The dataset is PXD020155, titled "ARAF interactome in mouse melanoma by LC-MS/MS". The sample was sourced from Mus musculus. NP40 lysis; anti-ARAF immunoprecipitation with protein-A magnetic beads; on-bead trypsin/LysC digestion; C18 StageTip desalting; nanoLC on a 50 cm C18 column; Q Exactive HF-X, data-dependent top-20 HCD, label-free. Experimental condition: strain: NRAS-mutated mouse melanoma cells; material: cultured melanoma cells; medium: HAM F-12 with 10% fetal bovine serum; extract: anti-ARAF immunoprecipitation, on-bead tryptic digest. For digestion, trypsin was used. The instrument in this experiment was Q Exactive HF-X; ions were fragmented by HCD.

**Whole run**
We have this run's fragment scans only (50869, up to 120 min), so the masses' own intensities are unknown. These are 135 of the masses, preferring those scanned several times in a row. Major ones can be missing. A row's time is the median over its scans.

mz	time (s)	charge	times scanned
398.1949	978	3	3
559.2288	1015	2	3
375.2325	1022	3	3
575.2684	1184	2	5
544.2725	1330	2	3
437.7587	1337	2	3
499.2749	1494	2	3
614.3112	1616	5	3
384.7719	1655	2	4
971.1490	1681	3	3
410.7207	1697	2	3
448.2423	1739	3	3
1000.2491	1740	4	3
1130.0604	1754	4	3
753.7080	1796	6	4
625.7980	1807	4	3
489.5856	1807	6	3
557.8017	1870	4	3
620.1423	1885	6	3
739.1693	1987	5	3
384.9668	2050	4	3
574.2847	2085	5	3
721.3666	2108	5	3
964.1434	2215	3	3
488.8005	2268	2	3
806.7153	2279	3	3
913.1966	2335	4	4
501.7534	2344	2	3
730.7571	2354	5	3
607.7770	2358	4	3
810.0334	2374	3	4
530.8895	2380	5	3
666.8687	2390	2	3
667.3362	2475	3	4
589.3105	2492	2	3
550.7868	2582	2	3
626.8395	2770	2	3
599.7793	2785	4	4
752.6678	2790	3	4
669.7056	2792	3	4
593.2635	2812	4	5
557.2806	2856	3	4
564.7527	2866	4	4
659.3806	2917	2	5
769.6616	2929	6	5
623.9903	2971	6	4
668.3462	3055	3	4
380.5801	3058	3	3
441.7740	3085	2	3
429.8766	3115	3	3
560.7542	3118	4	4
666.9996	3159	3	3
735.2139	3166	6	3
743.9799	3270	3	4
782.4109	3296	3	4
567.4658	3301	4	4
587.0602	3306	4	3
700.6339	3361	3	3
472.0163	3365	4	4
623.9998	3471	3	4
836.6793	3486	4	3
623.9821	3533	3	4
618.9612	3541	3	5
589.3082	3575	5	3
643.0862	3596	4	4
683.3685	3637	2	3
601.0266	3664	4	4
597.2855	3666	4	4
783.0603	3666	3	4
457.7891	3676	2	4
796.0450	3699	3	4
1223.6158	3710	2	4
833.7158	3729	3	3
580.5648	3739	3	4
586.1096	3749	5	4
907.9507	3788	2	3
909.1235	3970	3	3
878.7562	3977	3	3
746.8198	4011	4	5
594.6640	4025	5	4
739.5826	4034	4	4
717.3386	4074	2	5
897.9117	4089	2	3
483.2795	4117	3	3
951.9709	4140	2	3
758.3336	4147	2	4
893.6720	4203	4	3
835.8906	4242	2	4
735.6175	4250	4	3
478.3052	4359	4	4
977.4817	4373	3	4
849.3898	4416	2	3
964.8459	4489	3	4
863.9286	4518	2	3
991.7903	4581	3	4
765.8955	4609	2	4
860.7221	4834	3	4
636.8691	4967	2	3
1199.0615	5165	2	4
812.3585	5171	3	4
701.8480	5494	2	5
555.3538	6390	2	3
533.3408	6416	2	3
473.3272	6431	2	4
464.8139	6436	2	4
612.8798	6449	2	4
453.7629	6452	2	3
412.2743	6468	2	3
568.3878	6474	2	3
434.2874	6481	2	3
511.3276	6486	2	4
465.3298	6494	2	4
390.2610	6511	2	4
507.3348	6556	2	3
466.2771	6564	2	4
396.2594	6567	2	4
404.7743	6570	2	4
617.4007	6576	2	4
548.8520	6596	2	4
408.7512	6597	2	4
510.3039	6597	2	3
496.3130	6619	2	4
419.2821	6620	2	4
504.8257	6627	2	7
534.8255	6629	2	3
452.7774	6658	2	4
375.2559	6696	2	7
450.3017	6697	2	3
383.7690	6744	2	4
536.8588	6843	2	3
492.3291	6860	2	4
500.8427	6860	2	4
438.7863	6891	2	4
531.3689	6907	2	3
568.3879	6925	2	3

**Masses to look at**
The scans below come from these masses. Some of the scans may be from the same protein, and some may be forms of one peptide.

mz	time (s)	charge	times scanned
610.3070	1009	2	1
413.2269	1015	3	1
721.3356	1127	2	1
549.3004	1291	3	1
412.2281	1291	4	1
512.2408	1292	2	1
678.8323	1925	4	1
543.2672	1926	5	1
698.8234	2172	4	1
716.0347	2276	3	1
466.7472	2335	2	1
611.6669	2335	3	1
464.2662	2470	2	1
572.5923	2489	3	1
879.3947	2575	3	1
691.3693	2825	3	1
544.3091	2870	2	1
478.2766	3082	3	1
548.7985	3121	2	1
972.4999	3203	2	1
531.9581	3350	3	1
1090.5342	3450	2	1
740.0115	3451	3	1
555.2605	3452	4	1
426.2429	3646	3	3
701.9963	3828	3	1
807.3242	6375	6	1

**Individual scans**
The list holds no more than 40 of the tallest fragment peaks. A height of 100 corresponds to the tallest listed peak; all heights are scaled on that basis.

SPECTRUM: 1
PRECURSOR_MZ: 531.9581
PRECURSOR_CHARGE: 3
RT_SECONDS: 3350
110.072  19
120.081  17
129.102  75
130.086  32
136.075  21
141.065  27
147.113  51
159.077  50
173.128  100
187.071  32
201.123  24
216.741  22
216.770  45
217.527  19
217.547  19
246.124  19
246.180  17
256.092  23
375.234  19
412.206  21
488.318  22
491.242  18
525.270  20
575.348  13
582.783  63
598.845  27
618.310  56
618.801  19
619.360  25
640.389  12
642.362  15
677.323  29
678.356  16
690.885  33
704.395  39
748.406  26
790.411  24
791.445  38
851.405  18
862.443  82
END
Explained peaks: y1 147.113, y2 246.180, y10++ 575.348, y12++ 704.395, b2 187.071, b7 851.405, b10++ 582.783, b11++ 618.310, y1-H2O 129.102, y1-NH3 130.086, a2 159.077, immonium H 110.072
Rank 1: GEEELRHLEAALVK (prob. 99%)
Likely co-fragmented peptide: SINEMLLSR (2+), giving b2 201.123, y3 375.234, y4 488.318, y5 619.360, y7 862.443

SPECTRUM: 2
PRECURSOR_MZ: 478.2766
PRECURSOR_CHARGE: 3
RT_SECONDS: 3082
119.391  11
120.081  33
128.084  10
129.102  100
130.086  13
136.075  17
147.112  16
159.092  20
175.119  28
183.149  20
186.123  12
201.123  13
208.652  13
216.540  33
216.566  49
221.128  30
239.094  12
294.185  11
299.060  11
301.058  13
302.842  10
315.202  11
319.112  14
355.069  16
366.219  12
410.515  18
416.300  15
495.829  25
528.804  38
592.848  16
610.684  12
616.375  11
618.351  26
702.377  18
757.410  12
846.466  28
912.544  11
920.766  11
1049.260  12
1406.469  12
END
Explained peaks: y1 175.119, y3 416.300, y3++ 208.652, y5 618.351, y6++ 366.219, y7 846.466, y9++ 528.804, y10++ 592.848, b5++ 294.185, b6 702.377, a2 221.128, immonium F 120.081
Rank 1: TFKPIDLSDLKR (prob. 99%)

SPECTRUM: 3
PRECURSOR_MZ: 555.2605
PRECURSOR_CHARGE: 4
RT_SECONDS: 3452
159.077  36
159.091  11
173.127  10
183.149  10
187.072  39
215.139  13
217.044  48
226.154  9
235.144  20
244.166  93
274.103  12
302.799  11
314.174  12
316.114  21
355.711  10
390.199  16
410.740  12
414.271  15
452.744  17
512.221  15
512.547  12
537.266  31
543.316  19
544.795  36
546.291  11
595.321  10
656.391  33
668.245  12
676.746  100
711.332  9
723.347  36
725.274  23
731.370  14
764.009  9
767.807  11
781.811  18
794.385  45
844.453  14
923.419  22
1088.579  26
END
Explained peaks: y2 244.166, y4 414.271, y5 543.316, y6 656.391, b3 274.103, b14++ 676.746, b15++ 725.274, b16++ 781.811, y2-H2O 226.154, b14-NH3++ 668.245, internal GEE 316.114
Rank 1: SGEAKEGEEAGPGDPLLEAVPK with a calcium ion in place of two protons (+37.947 Da) (unlocalised) (prob. 40%)

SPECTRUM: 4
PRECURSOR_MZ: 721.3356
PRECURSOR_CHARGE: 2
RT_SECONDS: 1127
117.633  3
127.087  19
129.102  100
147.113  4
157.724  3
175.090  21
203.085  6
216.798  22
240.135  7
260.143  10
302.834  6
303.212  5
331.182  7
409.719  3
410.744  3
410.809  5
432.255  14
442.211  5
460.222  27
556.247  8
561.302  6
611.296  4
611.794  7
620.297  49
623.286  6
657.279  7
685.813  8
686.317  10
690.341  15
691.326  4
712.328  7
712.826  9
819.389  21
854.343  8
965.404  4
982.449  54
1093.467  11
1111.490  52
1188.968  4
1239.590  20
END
Explained peaks: y1 147.113, y2 303.212, y3 432.255, y4 561.302, y5 690.341, y6 819.389, y7 982.449, y8 1111.490, y8++ 556.247, y9 1239.590, y9++ 620.297, y10++ 685.813, b2 203.085, b3 331.182, b4 460.222, b5 623.286, y1-H2O 129.102, y8-H2O 1093.467, y9-H2O++ 611.296, y9-NH3++ 611.794, b4-H2O 442.211, a2 175.090, p-H2O++ 712.328, p-NH3++ 712.826, internal MK 260.143, y10++ iso1 686.317
Rank 1: AMKEYEEEERK (prob. 99%)

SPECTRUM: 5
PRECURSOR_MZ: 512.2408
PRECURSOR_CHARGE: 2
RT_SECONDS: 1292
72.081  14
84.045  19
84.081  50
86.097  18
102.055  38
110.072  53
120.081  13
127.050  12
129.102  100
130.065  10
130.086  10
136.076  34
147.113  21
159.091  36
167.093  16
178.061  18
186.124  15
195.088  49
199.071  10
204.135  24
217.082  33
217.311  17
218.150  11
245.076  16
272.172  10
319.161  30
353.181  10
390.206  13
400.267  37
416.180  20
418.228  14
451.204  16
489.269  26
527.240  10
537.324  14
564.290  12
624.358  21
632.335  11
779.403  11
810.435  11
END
Explained peaks: y1 147.113, y2 218.150, y5 632.335, y6 779.403, y6++ 390.206, b2 245.076, y1-H2O 129.102, y1-NH3 130.086, a2 217.082, immonium E-H2O 84.045, immonium K-NH3 84.081, immonium E 102.055, immonium F 120.081
Rank 1: DEFEERAK (prob. 65%)
Likely co-fragmented peptide: GDKDPGEESEAVDGK (3+), giving y2 204.135, y3 319.161, b4 416.180, y4 418.228, y5 489.269

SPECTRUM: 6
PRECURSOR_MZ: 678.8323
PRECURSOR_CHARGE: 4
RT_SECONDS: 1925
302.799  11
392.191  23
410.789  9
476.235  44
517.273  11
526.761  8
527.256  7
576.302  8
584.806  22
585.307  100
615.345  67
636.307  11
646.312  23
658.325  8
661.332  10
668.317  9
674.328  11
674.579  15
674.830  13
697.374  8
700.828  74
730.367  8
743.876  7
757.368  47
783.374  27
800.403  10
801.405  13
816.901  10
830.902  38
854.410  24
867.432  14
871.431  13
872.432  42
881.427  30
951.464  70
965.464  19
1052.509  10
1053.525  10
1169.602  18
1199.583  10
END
Explained peaks: y4 517.273, y5 646.312, y6 783.374, y6++ 392.191, y7 854.410, y8 951.464, y8++ 476.235, y9 1052.509, y9++ 526.761, y10 1199.583, b12++ 636.307, b13++ 700.828, b14++ 757.368, b15++ 830.902, b16++ 881.427, b18++ 965.464, p-H2O++++ 674.328, p-NH3++++ 674.579, p-NH3++++ iso1 674.830
Rank 1: RNSSPRSPTNSSEIFTPAHEENVR (prob. 90%)

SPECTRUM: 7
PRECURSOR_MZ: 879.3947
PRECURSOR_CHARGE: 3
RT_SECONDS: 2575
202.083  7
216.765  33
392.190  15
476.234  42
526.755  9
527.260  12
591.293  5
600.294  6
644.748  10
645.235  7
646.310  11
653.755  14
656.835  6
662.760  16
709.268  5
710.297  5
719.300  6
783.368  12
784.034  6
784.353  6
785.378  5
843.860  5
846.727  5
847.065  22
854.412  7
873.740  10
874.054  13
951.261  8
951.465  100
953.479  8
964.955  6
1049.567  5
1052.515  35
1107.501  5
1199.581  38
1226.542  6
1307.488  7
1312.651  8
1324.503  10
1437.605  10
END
Explained peaks: y5 646.310, y6 783.368, y6++ 392.190, y7 854.412, y8 951.465, y8++ 476.234, y9 1052.515, y9++ 526.755, y10 1199.581, y10++ 600.294, y11 1312.651, y11++ 656.835, b2 202.083, b6 709.268, b12 1324.503, b12++ 662.760, b13 1437.605, b13++ 719.300, y10-H2O++ 591.293, b12-H3PO4 1226.542, b12-NH3 1307.488, b12-H2O++ 653.755, b13-H2O++ 710.297, p-H3PO4+++ 846.727, y9++ iso1 527.260
Rank 1: NSS[Phospho]PRSPTNSSEIFTPAHEENVR (prob. 45%); or NSSPRS[Phospho]PTNSSEIFTPAHEENVR (prob. 35%)

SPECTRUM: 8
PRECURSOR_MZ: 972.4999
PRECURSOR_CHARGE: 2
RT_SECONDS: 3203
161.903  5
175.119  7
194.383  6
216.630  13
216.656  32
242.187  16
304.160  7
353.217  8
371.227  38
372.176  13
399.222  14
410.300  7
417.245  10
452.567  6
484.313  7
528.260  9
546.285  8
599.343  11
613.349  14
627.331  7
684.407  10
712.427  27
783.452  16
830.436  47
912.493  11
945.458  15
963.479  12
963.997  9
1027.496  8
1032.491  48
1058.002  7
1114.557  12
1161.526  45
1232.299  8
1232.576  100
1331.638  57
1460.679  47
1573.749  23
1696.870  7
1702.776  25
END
Explained peaks: y1 175.119, y2 304.160, y3 417.245, y4 546.285, y7 830.436, y8 945.458, y9 1032.491, y10 1161.526, y11 1232.576, y12 1331.638, y13 1460.679, y14 1573.749, b2 242.187, b3 371.227, b4 484.313, b5 613.349, b6 712.427, b7 783.452, b8 912.493, b10 1114.557, b3-H2O 353.217, p-H2O++ 963.479, p-NH3++ 963.997, internal ELE 372.176
Rank 1: LKELEVAESDGQVELER (prob. 99%)

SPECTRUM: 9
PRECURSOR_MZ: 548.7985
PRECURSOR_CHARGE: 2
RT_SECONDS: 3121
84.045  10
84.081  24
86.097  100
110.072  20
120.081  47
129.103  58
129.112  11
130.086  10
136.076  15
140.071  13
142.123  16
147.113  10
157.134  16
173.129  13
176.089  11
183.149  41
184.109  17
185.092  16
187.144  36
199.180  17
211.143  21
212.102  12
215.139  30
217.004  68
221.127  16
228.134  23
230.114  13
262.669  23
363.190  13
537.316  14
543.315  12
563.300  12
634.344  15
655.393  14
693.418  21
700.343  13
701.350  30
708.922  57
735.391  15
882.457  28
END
Explained peaks: y1 147.113, y3 363.190, y5 563.300, y6 634.344, y7 735.391, y8 882.457, b2 215.139, y1-H2O 129.103, y1-NH3 130.086, a2 187.144, immonium E-H2O 84.045, immonium K-NH3 84.081, immonium L/I 86.097, immonium F 120.081
Rank 1: ITFTALSSEK (prob. 99%)

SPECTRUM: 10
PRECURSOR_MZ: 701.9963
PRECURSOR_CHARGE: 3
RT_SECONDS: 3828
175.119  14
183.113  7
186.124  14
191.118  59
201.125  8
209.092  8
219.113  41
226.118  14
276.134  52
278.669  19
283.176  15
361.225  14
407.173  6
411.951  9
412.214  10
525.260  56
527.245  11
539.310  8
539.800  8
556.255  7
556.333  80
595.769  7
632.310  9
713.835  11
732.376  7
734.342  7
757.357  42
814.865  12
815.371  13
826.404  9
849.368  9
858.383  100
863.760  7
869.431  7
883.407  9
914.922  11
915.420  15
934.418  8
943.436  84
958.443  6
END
Explained peaks: y1 175.119, y4 556.333, y4++ 278.669, y9++ 525.260, y11++ 632.310, y12++ 713.835, y13++ 757.357, y14++ 814.865, y15++ 858.383, y16++ 914.922, y17++ 943.436, b2 219.113, b3 276.134, y4-NH3 539.310, y15-H2O++ 849.368, a2 191.118, internal IS-H2O 183.113, internal IS 201.125, internal PQ 226.118, y14++ iso1 815.371, y16++ iso1 915.420
Rank 1: AFGISDSYVDGSSFDPQRR (prob. 99%)

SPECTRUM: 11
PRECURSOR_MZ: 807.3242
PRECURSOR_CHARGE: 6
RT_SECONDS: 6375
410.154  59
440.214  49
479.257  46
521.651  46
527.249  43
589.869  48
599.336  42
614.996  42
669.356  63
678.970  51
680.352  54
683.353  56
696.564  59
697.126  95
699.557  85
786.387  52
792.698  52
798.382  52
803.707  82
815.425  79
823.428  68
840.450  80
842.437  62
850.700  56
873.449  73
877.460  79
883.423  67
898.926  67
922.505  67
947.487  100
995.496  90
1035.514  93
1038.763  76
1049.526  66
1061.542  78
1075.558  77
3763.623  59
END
Explained peaks: no assignments
Rank 1: unassigned

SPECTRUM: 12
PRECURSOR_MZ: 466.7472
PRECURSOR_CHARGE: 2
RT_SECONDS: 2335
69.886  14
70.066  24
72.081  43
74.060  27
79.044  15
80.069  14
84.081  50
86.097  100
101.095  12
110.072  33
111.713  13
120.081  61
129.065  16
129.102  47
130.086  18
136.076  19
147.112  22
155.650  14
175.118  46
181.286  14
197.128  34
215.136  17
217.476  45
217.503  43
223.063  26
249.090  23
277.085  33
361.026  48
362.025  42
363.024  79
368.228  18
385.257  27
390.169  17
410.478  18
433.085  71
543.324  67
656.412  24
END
Explained peaks: y1 175.118, y3 385.257, y5 543.324, y6 656.412, b2 277.085, b3 390.169, y3-NH3 368.228, a2 249.090, immonium P 70.066, immonium T 74.060, immonium L/I 86.097
Rank 1: M[Oxidation]ELGTPLR (prob. 98%)

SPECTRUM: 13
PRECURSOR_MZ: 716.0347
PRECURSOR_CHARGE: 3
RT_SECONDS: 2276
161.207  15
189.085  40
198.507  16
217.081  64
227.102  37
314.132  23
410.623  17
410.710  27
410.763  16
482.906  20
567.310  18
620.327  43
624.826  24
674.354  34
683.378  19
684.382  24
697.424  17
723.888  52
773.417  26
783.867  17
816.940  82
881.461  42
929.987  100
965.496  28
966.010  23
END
Explained peaks: y9++ 567.310, y10++ 624.826, y11++ 674.354, y12++ 723.888, y13++ 773.417, y14++ 816.940, y15++ 881.461, y16++ 929.987, y16+++ 620.327, y17++ 965.496, b2 217.081, a2 189.085, internal PE 227.102, internal PES 314.132
Rank 1: SEAPESVVVDYNNRKPVSR (prob. 99%)

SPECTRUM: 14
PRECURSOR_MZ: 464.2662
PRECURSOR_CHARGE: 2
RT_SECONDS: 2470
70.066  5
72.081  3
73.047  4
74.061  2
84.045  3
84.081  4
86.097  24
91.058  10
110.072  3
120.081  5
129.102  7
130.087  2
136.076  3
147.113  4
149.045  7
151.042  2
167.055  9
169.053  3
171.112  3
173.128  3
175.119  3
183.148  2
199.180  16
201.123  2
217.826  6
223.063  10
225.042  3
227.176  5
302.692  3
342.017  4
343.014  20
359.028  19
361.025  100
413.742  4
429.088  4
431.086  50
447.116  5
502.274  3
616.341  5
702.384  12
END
Explained peaks: y1 175.119, y6 616.341, y8++ 413.742, a1 74.061, a2 171.112, immonium P 70.066, immonium L/I 86.097
Rank 1: TPLGPLSSR (prob. 45%); or TPLSEPRK (prob. 5%)

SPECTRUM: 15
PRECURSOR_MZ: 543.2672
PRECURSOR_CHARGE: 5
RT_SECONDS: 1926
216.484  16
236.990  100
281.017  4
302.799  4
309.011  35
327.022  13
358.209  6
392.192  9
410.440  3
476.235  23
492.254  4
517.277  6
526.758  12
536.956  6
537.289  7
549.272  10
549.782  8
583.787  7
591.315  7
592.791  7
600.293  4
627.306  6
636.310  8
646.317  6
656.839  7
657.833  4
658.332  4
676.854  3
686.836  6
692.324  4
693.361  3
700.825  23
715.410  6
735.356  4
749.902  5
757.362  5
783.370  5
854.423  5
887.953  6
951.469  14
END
Same neutral mass as scan 6, in a different charge state and at about the same time. The peaks in common include scan 6's y4, y5, y6, y6++, y7, y8, y8++ and y9++.
Explained peaks: y4 517.277, y5 646.317, y6 783.370, y6++ 392.192, y7 854.423, y8 951.469, y8++ 476.235, y9++ 526.758, y10++ 600.293, y11++ 656.839, b9++ 492.254, b10++ 549.272, b11++ 592.791, b12++ 636.310, b13++ 700.825, b14++ 757.362, b11-H2O++ 583.787, b12-H2O++ 627.306, b13-NH3++ 692.324
Rank 1: RNSSPRSPTNSSEIFTPAHEENVR (prob. 99%)

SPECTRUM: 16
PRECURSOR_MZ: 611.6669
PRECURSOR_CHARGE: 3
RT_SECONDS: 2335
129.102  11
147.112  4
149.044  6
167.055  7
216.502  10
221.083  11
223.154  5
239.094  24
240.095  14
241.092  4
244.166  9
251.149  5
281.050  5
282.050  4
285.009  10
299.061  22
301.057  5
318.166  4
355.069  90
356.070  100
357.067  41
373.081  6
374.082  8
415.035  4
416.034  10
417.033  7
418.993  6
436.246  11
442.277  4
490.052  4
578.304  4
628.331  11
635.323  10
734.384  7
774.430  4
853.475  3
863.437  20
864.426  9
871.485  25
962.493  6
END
Explained peaks: y1 147.112, y2 244.166, y7 774.430, y8 871.485, y8++ 436.246, b2 251.149, b5 578.304, b6 635.323, b6++ 318.166, b7 734.384, b8 863.437, b9 962.493, y1-H2O 129.102, y8-H2O 853.475, a2 223.154, internal PSKDSL 628.331
Rank 1: HLQAQGVEVPSKDSLPK (prob. 99%)

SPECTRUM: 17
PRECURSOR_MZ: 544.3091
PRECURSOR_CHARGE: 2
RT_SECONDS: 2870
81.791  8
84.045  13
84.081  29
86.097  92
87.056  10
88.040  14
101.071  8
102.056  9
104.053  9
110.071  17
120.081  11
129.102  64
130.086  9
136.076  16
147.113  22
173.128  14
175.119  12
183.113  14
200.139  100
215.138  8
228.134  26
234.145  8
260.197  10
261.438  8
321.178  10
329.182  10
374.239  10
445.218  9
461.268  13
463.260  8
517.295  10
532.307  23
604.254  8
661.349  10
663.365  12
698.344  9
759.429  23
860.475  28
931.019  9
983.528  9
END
Explained peaks: y1 147.113, y2 260.197, y3 374.239, y4 461.268, y5 532.307, y7 759.429, y8 860.475, b2 228.134, b3 329.182, y1-H2O 129.102, y1-NH3 130.086, a1 87.056, a2 200.139, internal LT 215.138, immonium K-NH3 84.081, immonium L/I 86.097
Rank 1: NLTNLASNIK (prob. 99%)

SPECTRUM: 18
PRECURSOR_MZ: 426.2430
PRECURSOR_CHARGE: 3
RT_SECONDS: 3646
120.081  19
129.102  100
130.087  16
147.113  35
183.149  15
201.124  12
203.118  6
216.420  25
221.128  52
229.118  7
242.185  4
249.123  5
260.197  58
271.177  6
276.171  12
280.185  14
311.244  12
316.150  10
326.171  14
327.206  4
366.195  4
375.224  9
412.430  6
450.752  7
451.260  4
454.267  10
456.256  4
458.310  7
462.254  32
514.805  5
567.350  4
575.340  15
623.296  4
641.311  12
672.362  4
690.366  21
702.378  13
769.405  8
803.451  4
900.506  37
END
Relative to scan 2, this peptide measures about 156.10 Da lighter. Recurring here: that scan's b6. Shifted by that mass, divided by the ion's charge: that scan's y3 to 260.197 (y2 here), y5 to 462.254 (y4 here), y7 to 690.366 (y6 here), y9++ to 450.752 (y8++ here), y10++ to 514.805 (y9++ here).
Explained peaks: y1 147.113, y2 260.197, y3 375.224, y4 462.254, y5 575.340, y6 690.366, y7 803.451, y8 900.506, y8++ 450.752, y9++ 514.805, b2 249.123, b6 702.378, y1-H2O 129.102, y1-NH3 130.087, y2-H2O 242.185, y6-H2O 672.362, b4-H2O 456.256, a2 221.128, internal LS 201.124, internal ID 229.118, internal FK 276.171, internal DLS 316.150, internal PID 326.171, internal KPID 454.267, internal PIDLSD 641.311, immonium F 120.081
Rank 1: TFKPIDLSDLK (prob. 99%)

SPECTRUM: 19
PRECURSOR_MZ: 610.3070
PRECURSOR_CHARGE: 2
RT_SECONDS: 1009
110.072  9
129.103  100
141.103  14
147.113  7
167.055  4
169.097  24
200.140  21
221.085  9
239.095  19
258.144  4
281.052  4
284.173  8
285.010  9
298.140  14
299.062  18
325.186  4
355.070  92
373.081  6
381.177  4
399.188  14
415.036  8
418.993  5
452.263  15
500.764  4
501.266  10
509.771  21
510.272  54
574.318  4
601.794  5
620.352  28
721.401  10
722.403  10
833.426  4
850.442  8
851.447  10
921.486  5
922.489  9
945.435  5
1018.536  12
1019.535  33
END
Explained peaks: y1 147.113, y6 833.426, b2 258.144, b7 945.435, y1-H2O 129.103, p-NH3++ 601.794
Rank 1: KEERSWEQK (prob. 90%)
Likely co-fragmented peptide: AKPAETPAPAHK (2+), giving b2 200.140, y2 284.173, y4 452.263, y6 620.352, y7 721.401, y8 850.442, y10 1018.536

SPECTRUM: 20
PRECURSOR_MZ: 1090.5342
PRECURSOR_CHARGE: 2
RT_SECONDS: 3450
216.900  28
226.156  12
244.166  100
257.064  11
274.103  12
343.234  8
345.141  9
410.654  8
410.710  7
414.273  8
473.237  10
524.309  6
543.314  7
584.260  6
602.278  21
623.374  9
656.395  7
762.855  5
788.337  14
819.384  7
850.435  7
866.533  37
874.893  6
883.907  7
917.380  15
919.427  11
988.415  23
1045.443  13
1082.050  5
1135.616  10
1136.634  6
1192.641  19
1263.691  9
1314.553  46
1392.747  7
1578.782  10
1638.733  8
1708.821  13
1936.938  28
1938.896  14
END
Explained peaks: y2 244.166, y3 343.234, y4 414.273, y5 543.314, y6 656.395, y8 866.533, y11 1135.616, y12 1192.641, y13 1263.691, y14 1392.747, y16 1578.782, b3 274.103, b4 345.141, b5 473.237, b6 602.278, b8 788.337, b9 917.380, b10 988.415, b11 1045.443, b14 1314.553, b16++ 762.855, b17++ 819.384, b18++ 883.907, b19++ 919.427, b20 1936.938, y2-H2O 226.156, b6-H2O 584.260, b18-H2O++ 874.893, internal PLLEA 524.309, internal PLLEAV 623.374
Rank 1: SGEAKEGEEAGPGDPLLEAVPK (prob. 99%)

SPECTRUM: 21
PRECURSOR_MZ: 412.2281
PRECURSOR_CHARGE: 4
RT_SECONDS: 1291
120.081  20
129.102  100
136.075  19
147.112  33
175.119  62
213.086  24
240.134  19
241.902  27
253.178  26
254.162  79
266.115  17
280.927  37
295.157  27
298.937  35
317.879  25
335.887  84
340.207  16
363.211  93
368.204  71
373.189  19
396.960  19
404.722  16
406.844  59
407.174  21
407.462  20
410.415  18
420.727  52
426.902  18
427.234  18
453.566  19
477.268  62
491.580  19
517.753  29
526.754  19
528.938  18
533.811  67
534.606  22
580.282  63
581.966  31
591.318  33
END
Explained peaks: y1 175.119, y5++ 363.211, y6++ 420.727, y7++ 477.268, y8++ 533.811, y9++ 591.318, y10+++ 426.902, b2 254.162, b3 368.204, b5 580.282, a3 340.207, internal PD 213.086, y10+++ iso1 427.234
Rank 1: RPNPDILDHERKR (prob. 99%)

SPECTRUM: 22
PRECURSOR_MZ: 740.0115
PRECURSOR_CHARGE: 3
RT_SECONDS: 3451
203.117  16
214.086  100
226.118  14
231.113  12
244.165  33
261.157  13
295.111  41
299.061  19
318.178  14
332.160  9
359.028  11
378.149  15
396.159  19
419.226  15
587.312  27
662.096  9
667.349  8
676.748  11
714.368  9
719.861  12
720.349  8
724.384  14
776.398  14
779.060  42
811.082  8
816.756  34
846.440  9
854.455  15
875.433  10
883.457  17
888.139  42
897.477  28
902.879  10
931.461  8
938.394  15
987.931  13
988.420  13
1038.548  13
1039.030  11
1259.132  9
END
Explained peaks: y2 244.165, b10 988.420, b14++ 676.748, b18++ 902.879, b19++ 938.394, b20++ 987.931
Rank 1: SGEAKEGEEAGPGDPLLEAVPK + a calcium ion in place of two protons (+37.947 Da) (site open) (prob. 40%)

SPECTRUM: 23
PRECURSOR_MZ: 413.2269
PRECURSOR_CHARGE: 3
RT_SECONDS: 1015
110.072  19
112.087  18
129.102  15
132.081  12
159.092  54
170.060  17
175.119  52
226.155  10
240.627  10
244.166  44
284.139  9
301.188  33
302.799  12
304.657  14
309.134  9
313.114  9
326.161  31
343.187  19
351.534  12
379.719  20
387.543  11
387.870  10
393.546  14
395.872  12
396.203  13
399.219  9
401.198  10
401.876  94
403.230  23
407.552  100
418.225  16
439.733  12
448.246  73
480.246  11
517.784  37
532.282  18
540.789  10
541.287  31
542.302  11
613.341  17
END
Explained peaks: y1 175.119, y3 403.230, y6++ 379.719, y7++ 448.246, b2 343.187, b3 480.246, b3++ 240.627, b4++ 304.657, b6++ 418.225, b8++ 532.282, y4-NH3 542.302, y5-NH3 613.341, y7-NH3++ 439.733, y8-NH3++ 517.784, b2-NH3 326.161, p-NH3+++ 407.552, immonium H 110.072, immonium R-NH3 112.087, immonium W 159.092
Rank 1: WRHQARVER (prob. 99%)

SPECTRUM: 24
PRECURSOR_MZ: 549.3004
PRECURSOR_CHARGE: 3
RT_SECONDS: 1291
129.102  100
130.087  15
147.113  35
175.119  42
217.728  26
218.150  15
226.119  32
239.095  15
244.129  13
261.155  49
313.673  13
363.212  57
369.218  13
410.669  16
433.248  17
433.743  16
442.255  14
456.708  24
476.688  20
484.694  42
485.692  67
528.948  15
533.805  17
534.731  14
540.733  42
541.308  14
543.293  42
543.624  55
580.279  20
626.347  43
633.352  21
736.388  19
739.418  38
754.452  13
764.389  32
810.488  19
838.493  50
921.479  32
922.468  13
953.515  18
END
The same neutral mass as scan 21, in a different charge state and at about the same time. The peaks in common include that scan's b5, y1, y5++ and y8++.
Explained peaks: y1 175.119, y5++ 363.212, y7 953.515, y8++ 533.805, b5 580.279, b8 921.479, b12++ 736.388, p-H2O+++ 543.293, p-NH3+++ 543.624
Rank 1: RPNPDILDHERKR (prob. 90%)

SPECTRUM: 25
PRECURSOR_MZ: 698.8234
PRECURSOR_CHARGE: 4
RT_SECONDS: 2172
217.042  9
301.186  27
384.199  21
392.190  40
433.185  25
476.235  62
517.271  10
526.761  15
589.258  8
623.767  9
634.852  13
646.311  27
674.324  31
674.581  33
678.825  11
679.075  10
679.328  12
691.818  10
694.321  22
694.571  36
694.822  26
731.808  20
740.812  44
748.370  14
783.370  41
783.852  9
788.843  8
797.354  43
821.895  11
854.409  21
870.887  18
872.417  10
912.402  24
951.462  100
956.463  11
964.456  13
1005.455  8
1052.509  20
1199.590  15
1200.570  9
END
Explained peaks: y4 517.271, y5 646.311, y6 783.370, y6++ 392.190, y7 854.409, y8 951.462, y8++ 476.235, y9 1052.509, y9++ 526.761, y17++ 964.456, b7++ 433.185, b10++ 589.258, b13++ 740.812, b14++ 797.354, b15++ 870.887, b18++ 1005.455, b7-H3PO4++ 384.199, b11-H2O++ 623.767, b13-H3PO4++ 691.818, b13-H2O++ 731.808, b14-H3PO4++ 748.370, b14-NH3++ 788.843, b15-H3PO4++ 821.895, b16-H3PO4++ 872.417, b16-H2O++ 912.402, b18-H3PO4++ 956.463, p-H3PO4++++ 674.324, p-H2O++++ 694.321, p-NH3++++ 694.571, p-H3PO4++++ iso1 674.581, p-NH3++++ iso1 694.822
Rank 1: RNSSPRS[Phospho]PTNSSEIFTPAHEENVR (prob. 40%); or RNSS[Phospho]PRSPTNSSEIFTPAHEENVR (prob. 30%); or RNS[Phospho]SPRSPTNSSEIFTPAHEENVR (prob. 10%)

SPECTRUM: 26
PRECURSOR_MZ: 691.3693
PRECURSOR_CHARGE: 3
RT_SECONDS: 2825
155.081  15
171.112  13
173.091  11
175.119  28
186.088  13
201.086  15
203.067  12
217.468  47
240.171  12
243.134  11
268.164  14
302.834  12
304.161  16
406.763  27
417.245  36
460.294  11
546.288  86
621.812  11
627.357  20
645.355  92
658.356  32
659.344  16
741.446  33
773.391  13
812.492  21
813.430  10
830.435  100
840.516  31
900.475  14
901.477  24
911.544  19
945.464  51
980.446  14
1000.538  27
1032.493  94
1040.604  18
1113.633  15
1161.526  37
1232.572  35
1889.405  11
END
Against scan 8, this peptide measures about 128.10 Da heavier. The peaks in common include that scan's y2, y3, y4, y7, y8, y9, y10 and y11. Moved by the same mass: that scan's b5 to 741.446 (b6 here), b6 to 840.516 (b7 here), b8 to 1040.604 (b9 here).
Explained peaks: y1 175.119, y2 304.161, y3 417.245, y4 546.288, y5 645.355, y7 830.435, y8 945.464, y9 1032.493, y10 1161.526, y11 1232.572, b6 741.446, b7 840.516, b9 1040.604, internal VA 171.112, internal AE-CO 173.091, internal GQ 186.088, internal AE 201.086, internal SD 203.067, internal EL 243.134
Rank 1: KLKELEVAESDGQVELER (prob. 99%)

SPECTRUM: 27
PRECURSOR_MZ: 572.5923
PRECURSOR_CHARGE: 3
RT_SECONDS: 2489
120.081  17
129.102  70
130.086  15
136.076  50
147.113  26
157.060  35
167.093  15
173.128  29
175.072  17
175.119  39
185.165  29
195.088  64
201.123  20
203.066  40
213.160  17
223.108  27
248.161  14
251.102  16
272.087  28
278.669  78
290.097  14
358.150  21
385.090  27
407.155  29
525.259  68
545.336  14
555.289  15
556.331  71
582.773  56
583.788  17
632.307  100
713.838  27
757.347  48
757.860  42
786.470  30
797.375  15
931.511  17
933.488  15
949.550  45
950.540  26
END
Relative to scan 10, the neutral mass is about 388.21 Da lighter. Recurring here: scan 10's y1, y4, y4++, y9++, y11++, y12++ and y13++.
Explained peaks: y1 175.119, y4 556.331, y4++ 278.669, y9++ 525.259, y10++ 582.773, y11++ 632.307, y12++ 713.838, y13++ 757.347, b2 203.066, b3 290.097, b3-H2O 272.087, a2 175.072, internal SY-CO 223.108, internal SY 251.102, immonium F 120.081, immonium Y 136.076
Rank 1: SDSYVDGSSFDPQRR (prob. 99%)

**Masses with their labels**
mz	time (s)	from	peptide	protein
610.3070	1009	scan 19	KEERSWEQK	Cdc37
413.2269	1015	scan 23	WRHQARVER	Cdc37
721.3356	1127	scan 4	AMKEYEEEERK	Cdc37
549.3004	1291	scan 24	RPNPDILDHERKR	Srrm2
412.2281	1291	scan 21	RPNPDILDHERKR	Srrm2
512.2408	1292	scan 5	DEFEERAK (uncertain)	Eif5b, if the peptide is right
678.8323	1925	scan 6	RNSSPRSPTNSSEIFTPAHEENVR	Mcrip1
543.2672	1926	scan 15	RNSSPRSPTNSSEIFTPAHEENVR	Mcrip1
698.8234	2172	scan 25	RNSSPRS[Phospho]PTNSSEIFTPAHEENVR (site uncertain)	Mcrip1
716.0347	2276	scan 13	SEAPESVVVDYNNRKPVSR	Zbtb10
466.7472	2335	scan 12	M[Oxidation]ELGTPLR	Srrm2
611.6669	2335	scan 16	HLQAQGVEVPSKDSLPK	Eif5b
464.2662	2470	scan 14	TPLGPLSSR (only a guess)	Foxk2, if the peptide is right
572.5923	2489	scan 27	SDSYVDGSSFDPQRR	Srrm2
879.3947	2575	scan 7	NSS[Phospho]PRSPTNSSEIFTPAHEENVR (only a guess)	Mcrip1, if the peptide is right
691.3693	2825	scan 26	KLKELEVAESDGQVELER	Cdc37
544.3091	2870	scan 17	NLTNLASNIK	Zbtb10
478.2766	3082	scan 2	TFKPIDLSDLKR	Mcrip1
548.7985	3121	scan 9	ITFTALSSEK	Foxk2
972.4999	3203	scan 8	LKELEVAESDGQVELER	Cdc37
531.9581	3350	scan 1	GEEELRHLEAALVK	Srrm2
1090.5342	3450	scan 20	SGEAKEGEEAGPGDPLLEAVPK	Cdc37
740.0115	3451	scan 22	SGEAKEGEEAGPGDPLLEAVPK plus a calcium ion in place of two protons (+37.947 Da), site not determined (only a guess)	Cdc37, if the peptide is right
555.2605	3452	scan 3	SGEAKEGEEAGPGDPLLEAVPK with a calcium ion in place of two protons (+37.947 Da) (unlocalised) (only a guess)	Cdc37, if the peptide is right
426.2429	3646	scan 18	TFKPIDLSDLK	Mcrip1
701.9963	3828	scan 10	AFGISDSYVDGSSFDPQRR	Srrm2
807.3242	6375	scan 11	unknown	-

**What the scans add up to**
- Scans 1, 10, 12, 21, 24 and 27: 5 peptides of Serine/arginine repetitive matrix protein 2 (Srrm2, Q8BTI8). These scans cover residues 38-64, 138-156 and 951-958 of its 2703 residues.
- Scans 2, 6, 15, 18 and 25: 3 peptides of Mapk-regulated corepressor-interacting protein 1 (Mcrip1, Q3UGS4). These scans cover residues 15-38 and 77-88 of its 97 residues. Scan 7 may belong here too.
- Scans 4, 8, 19, 20, 23 and 26: 6 peptides of Hsp90 co-chaperone Cdc37 (Cdc37, Q61081). These scans cover residues 31-39, 67-84, 94-102, 275-285 and 349-370 of its 379 residues. Scans 3 and 22 may belong here too.
- Scans 13 and 17: 2 peptides of Zinc finger and BTB domain containing 10 (Zbtb10, E9Q8X5). These scans cover residues 462-480 and 500-509 of its 861 residues.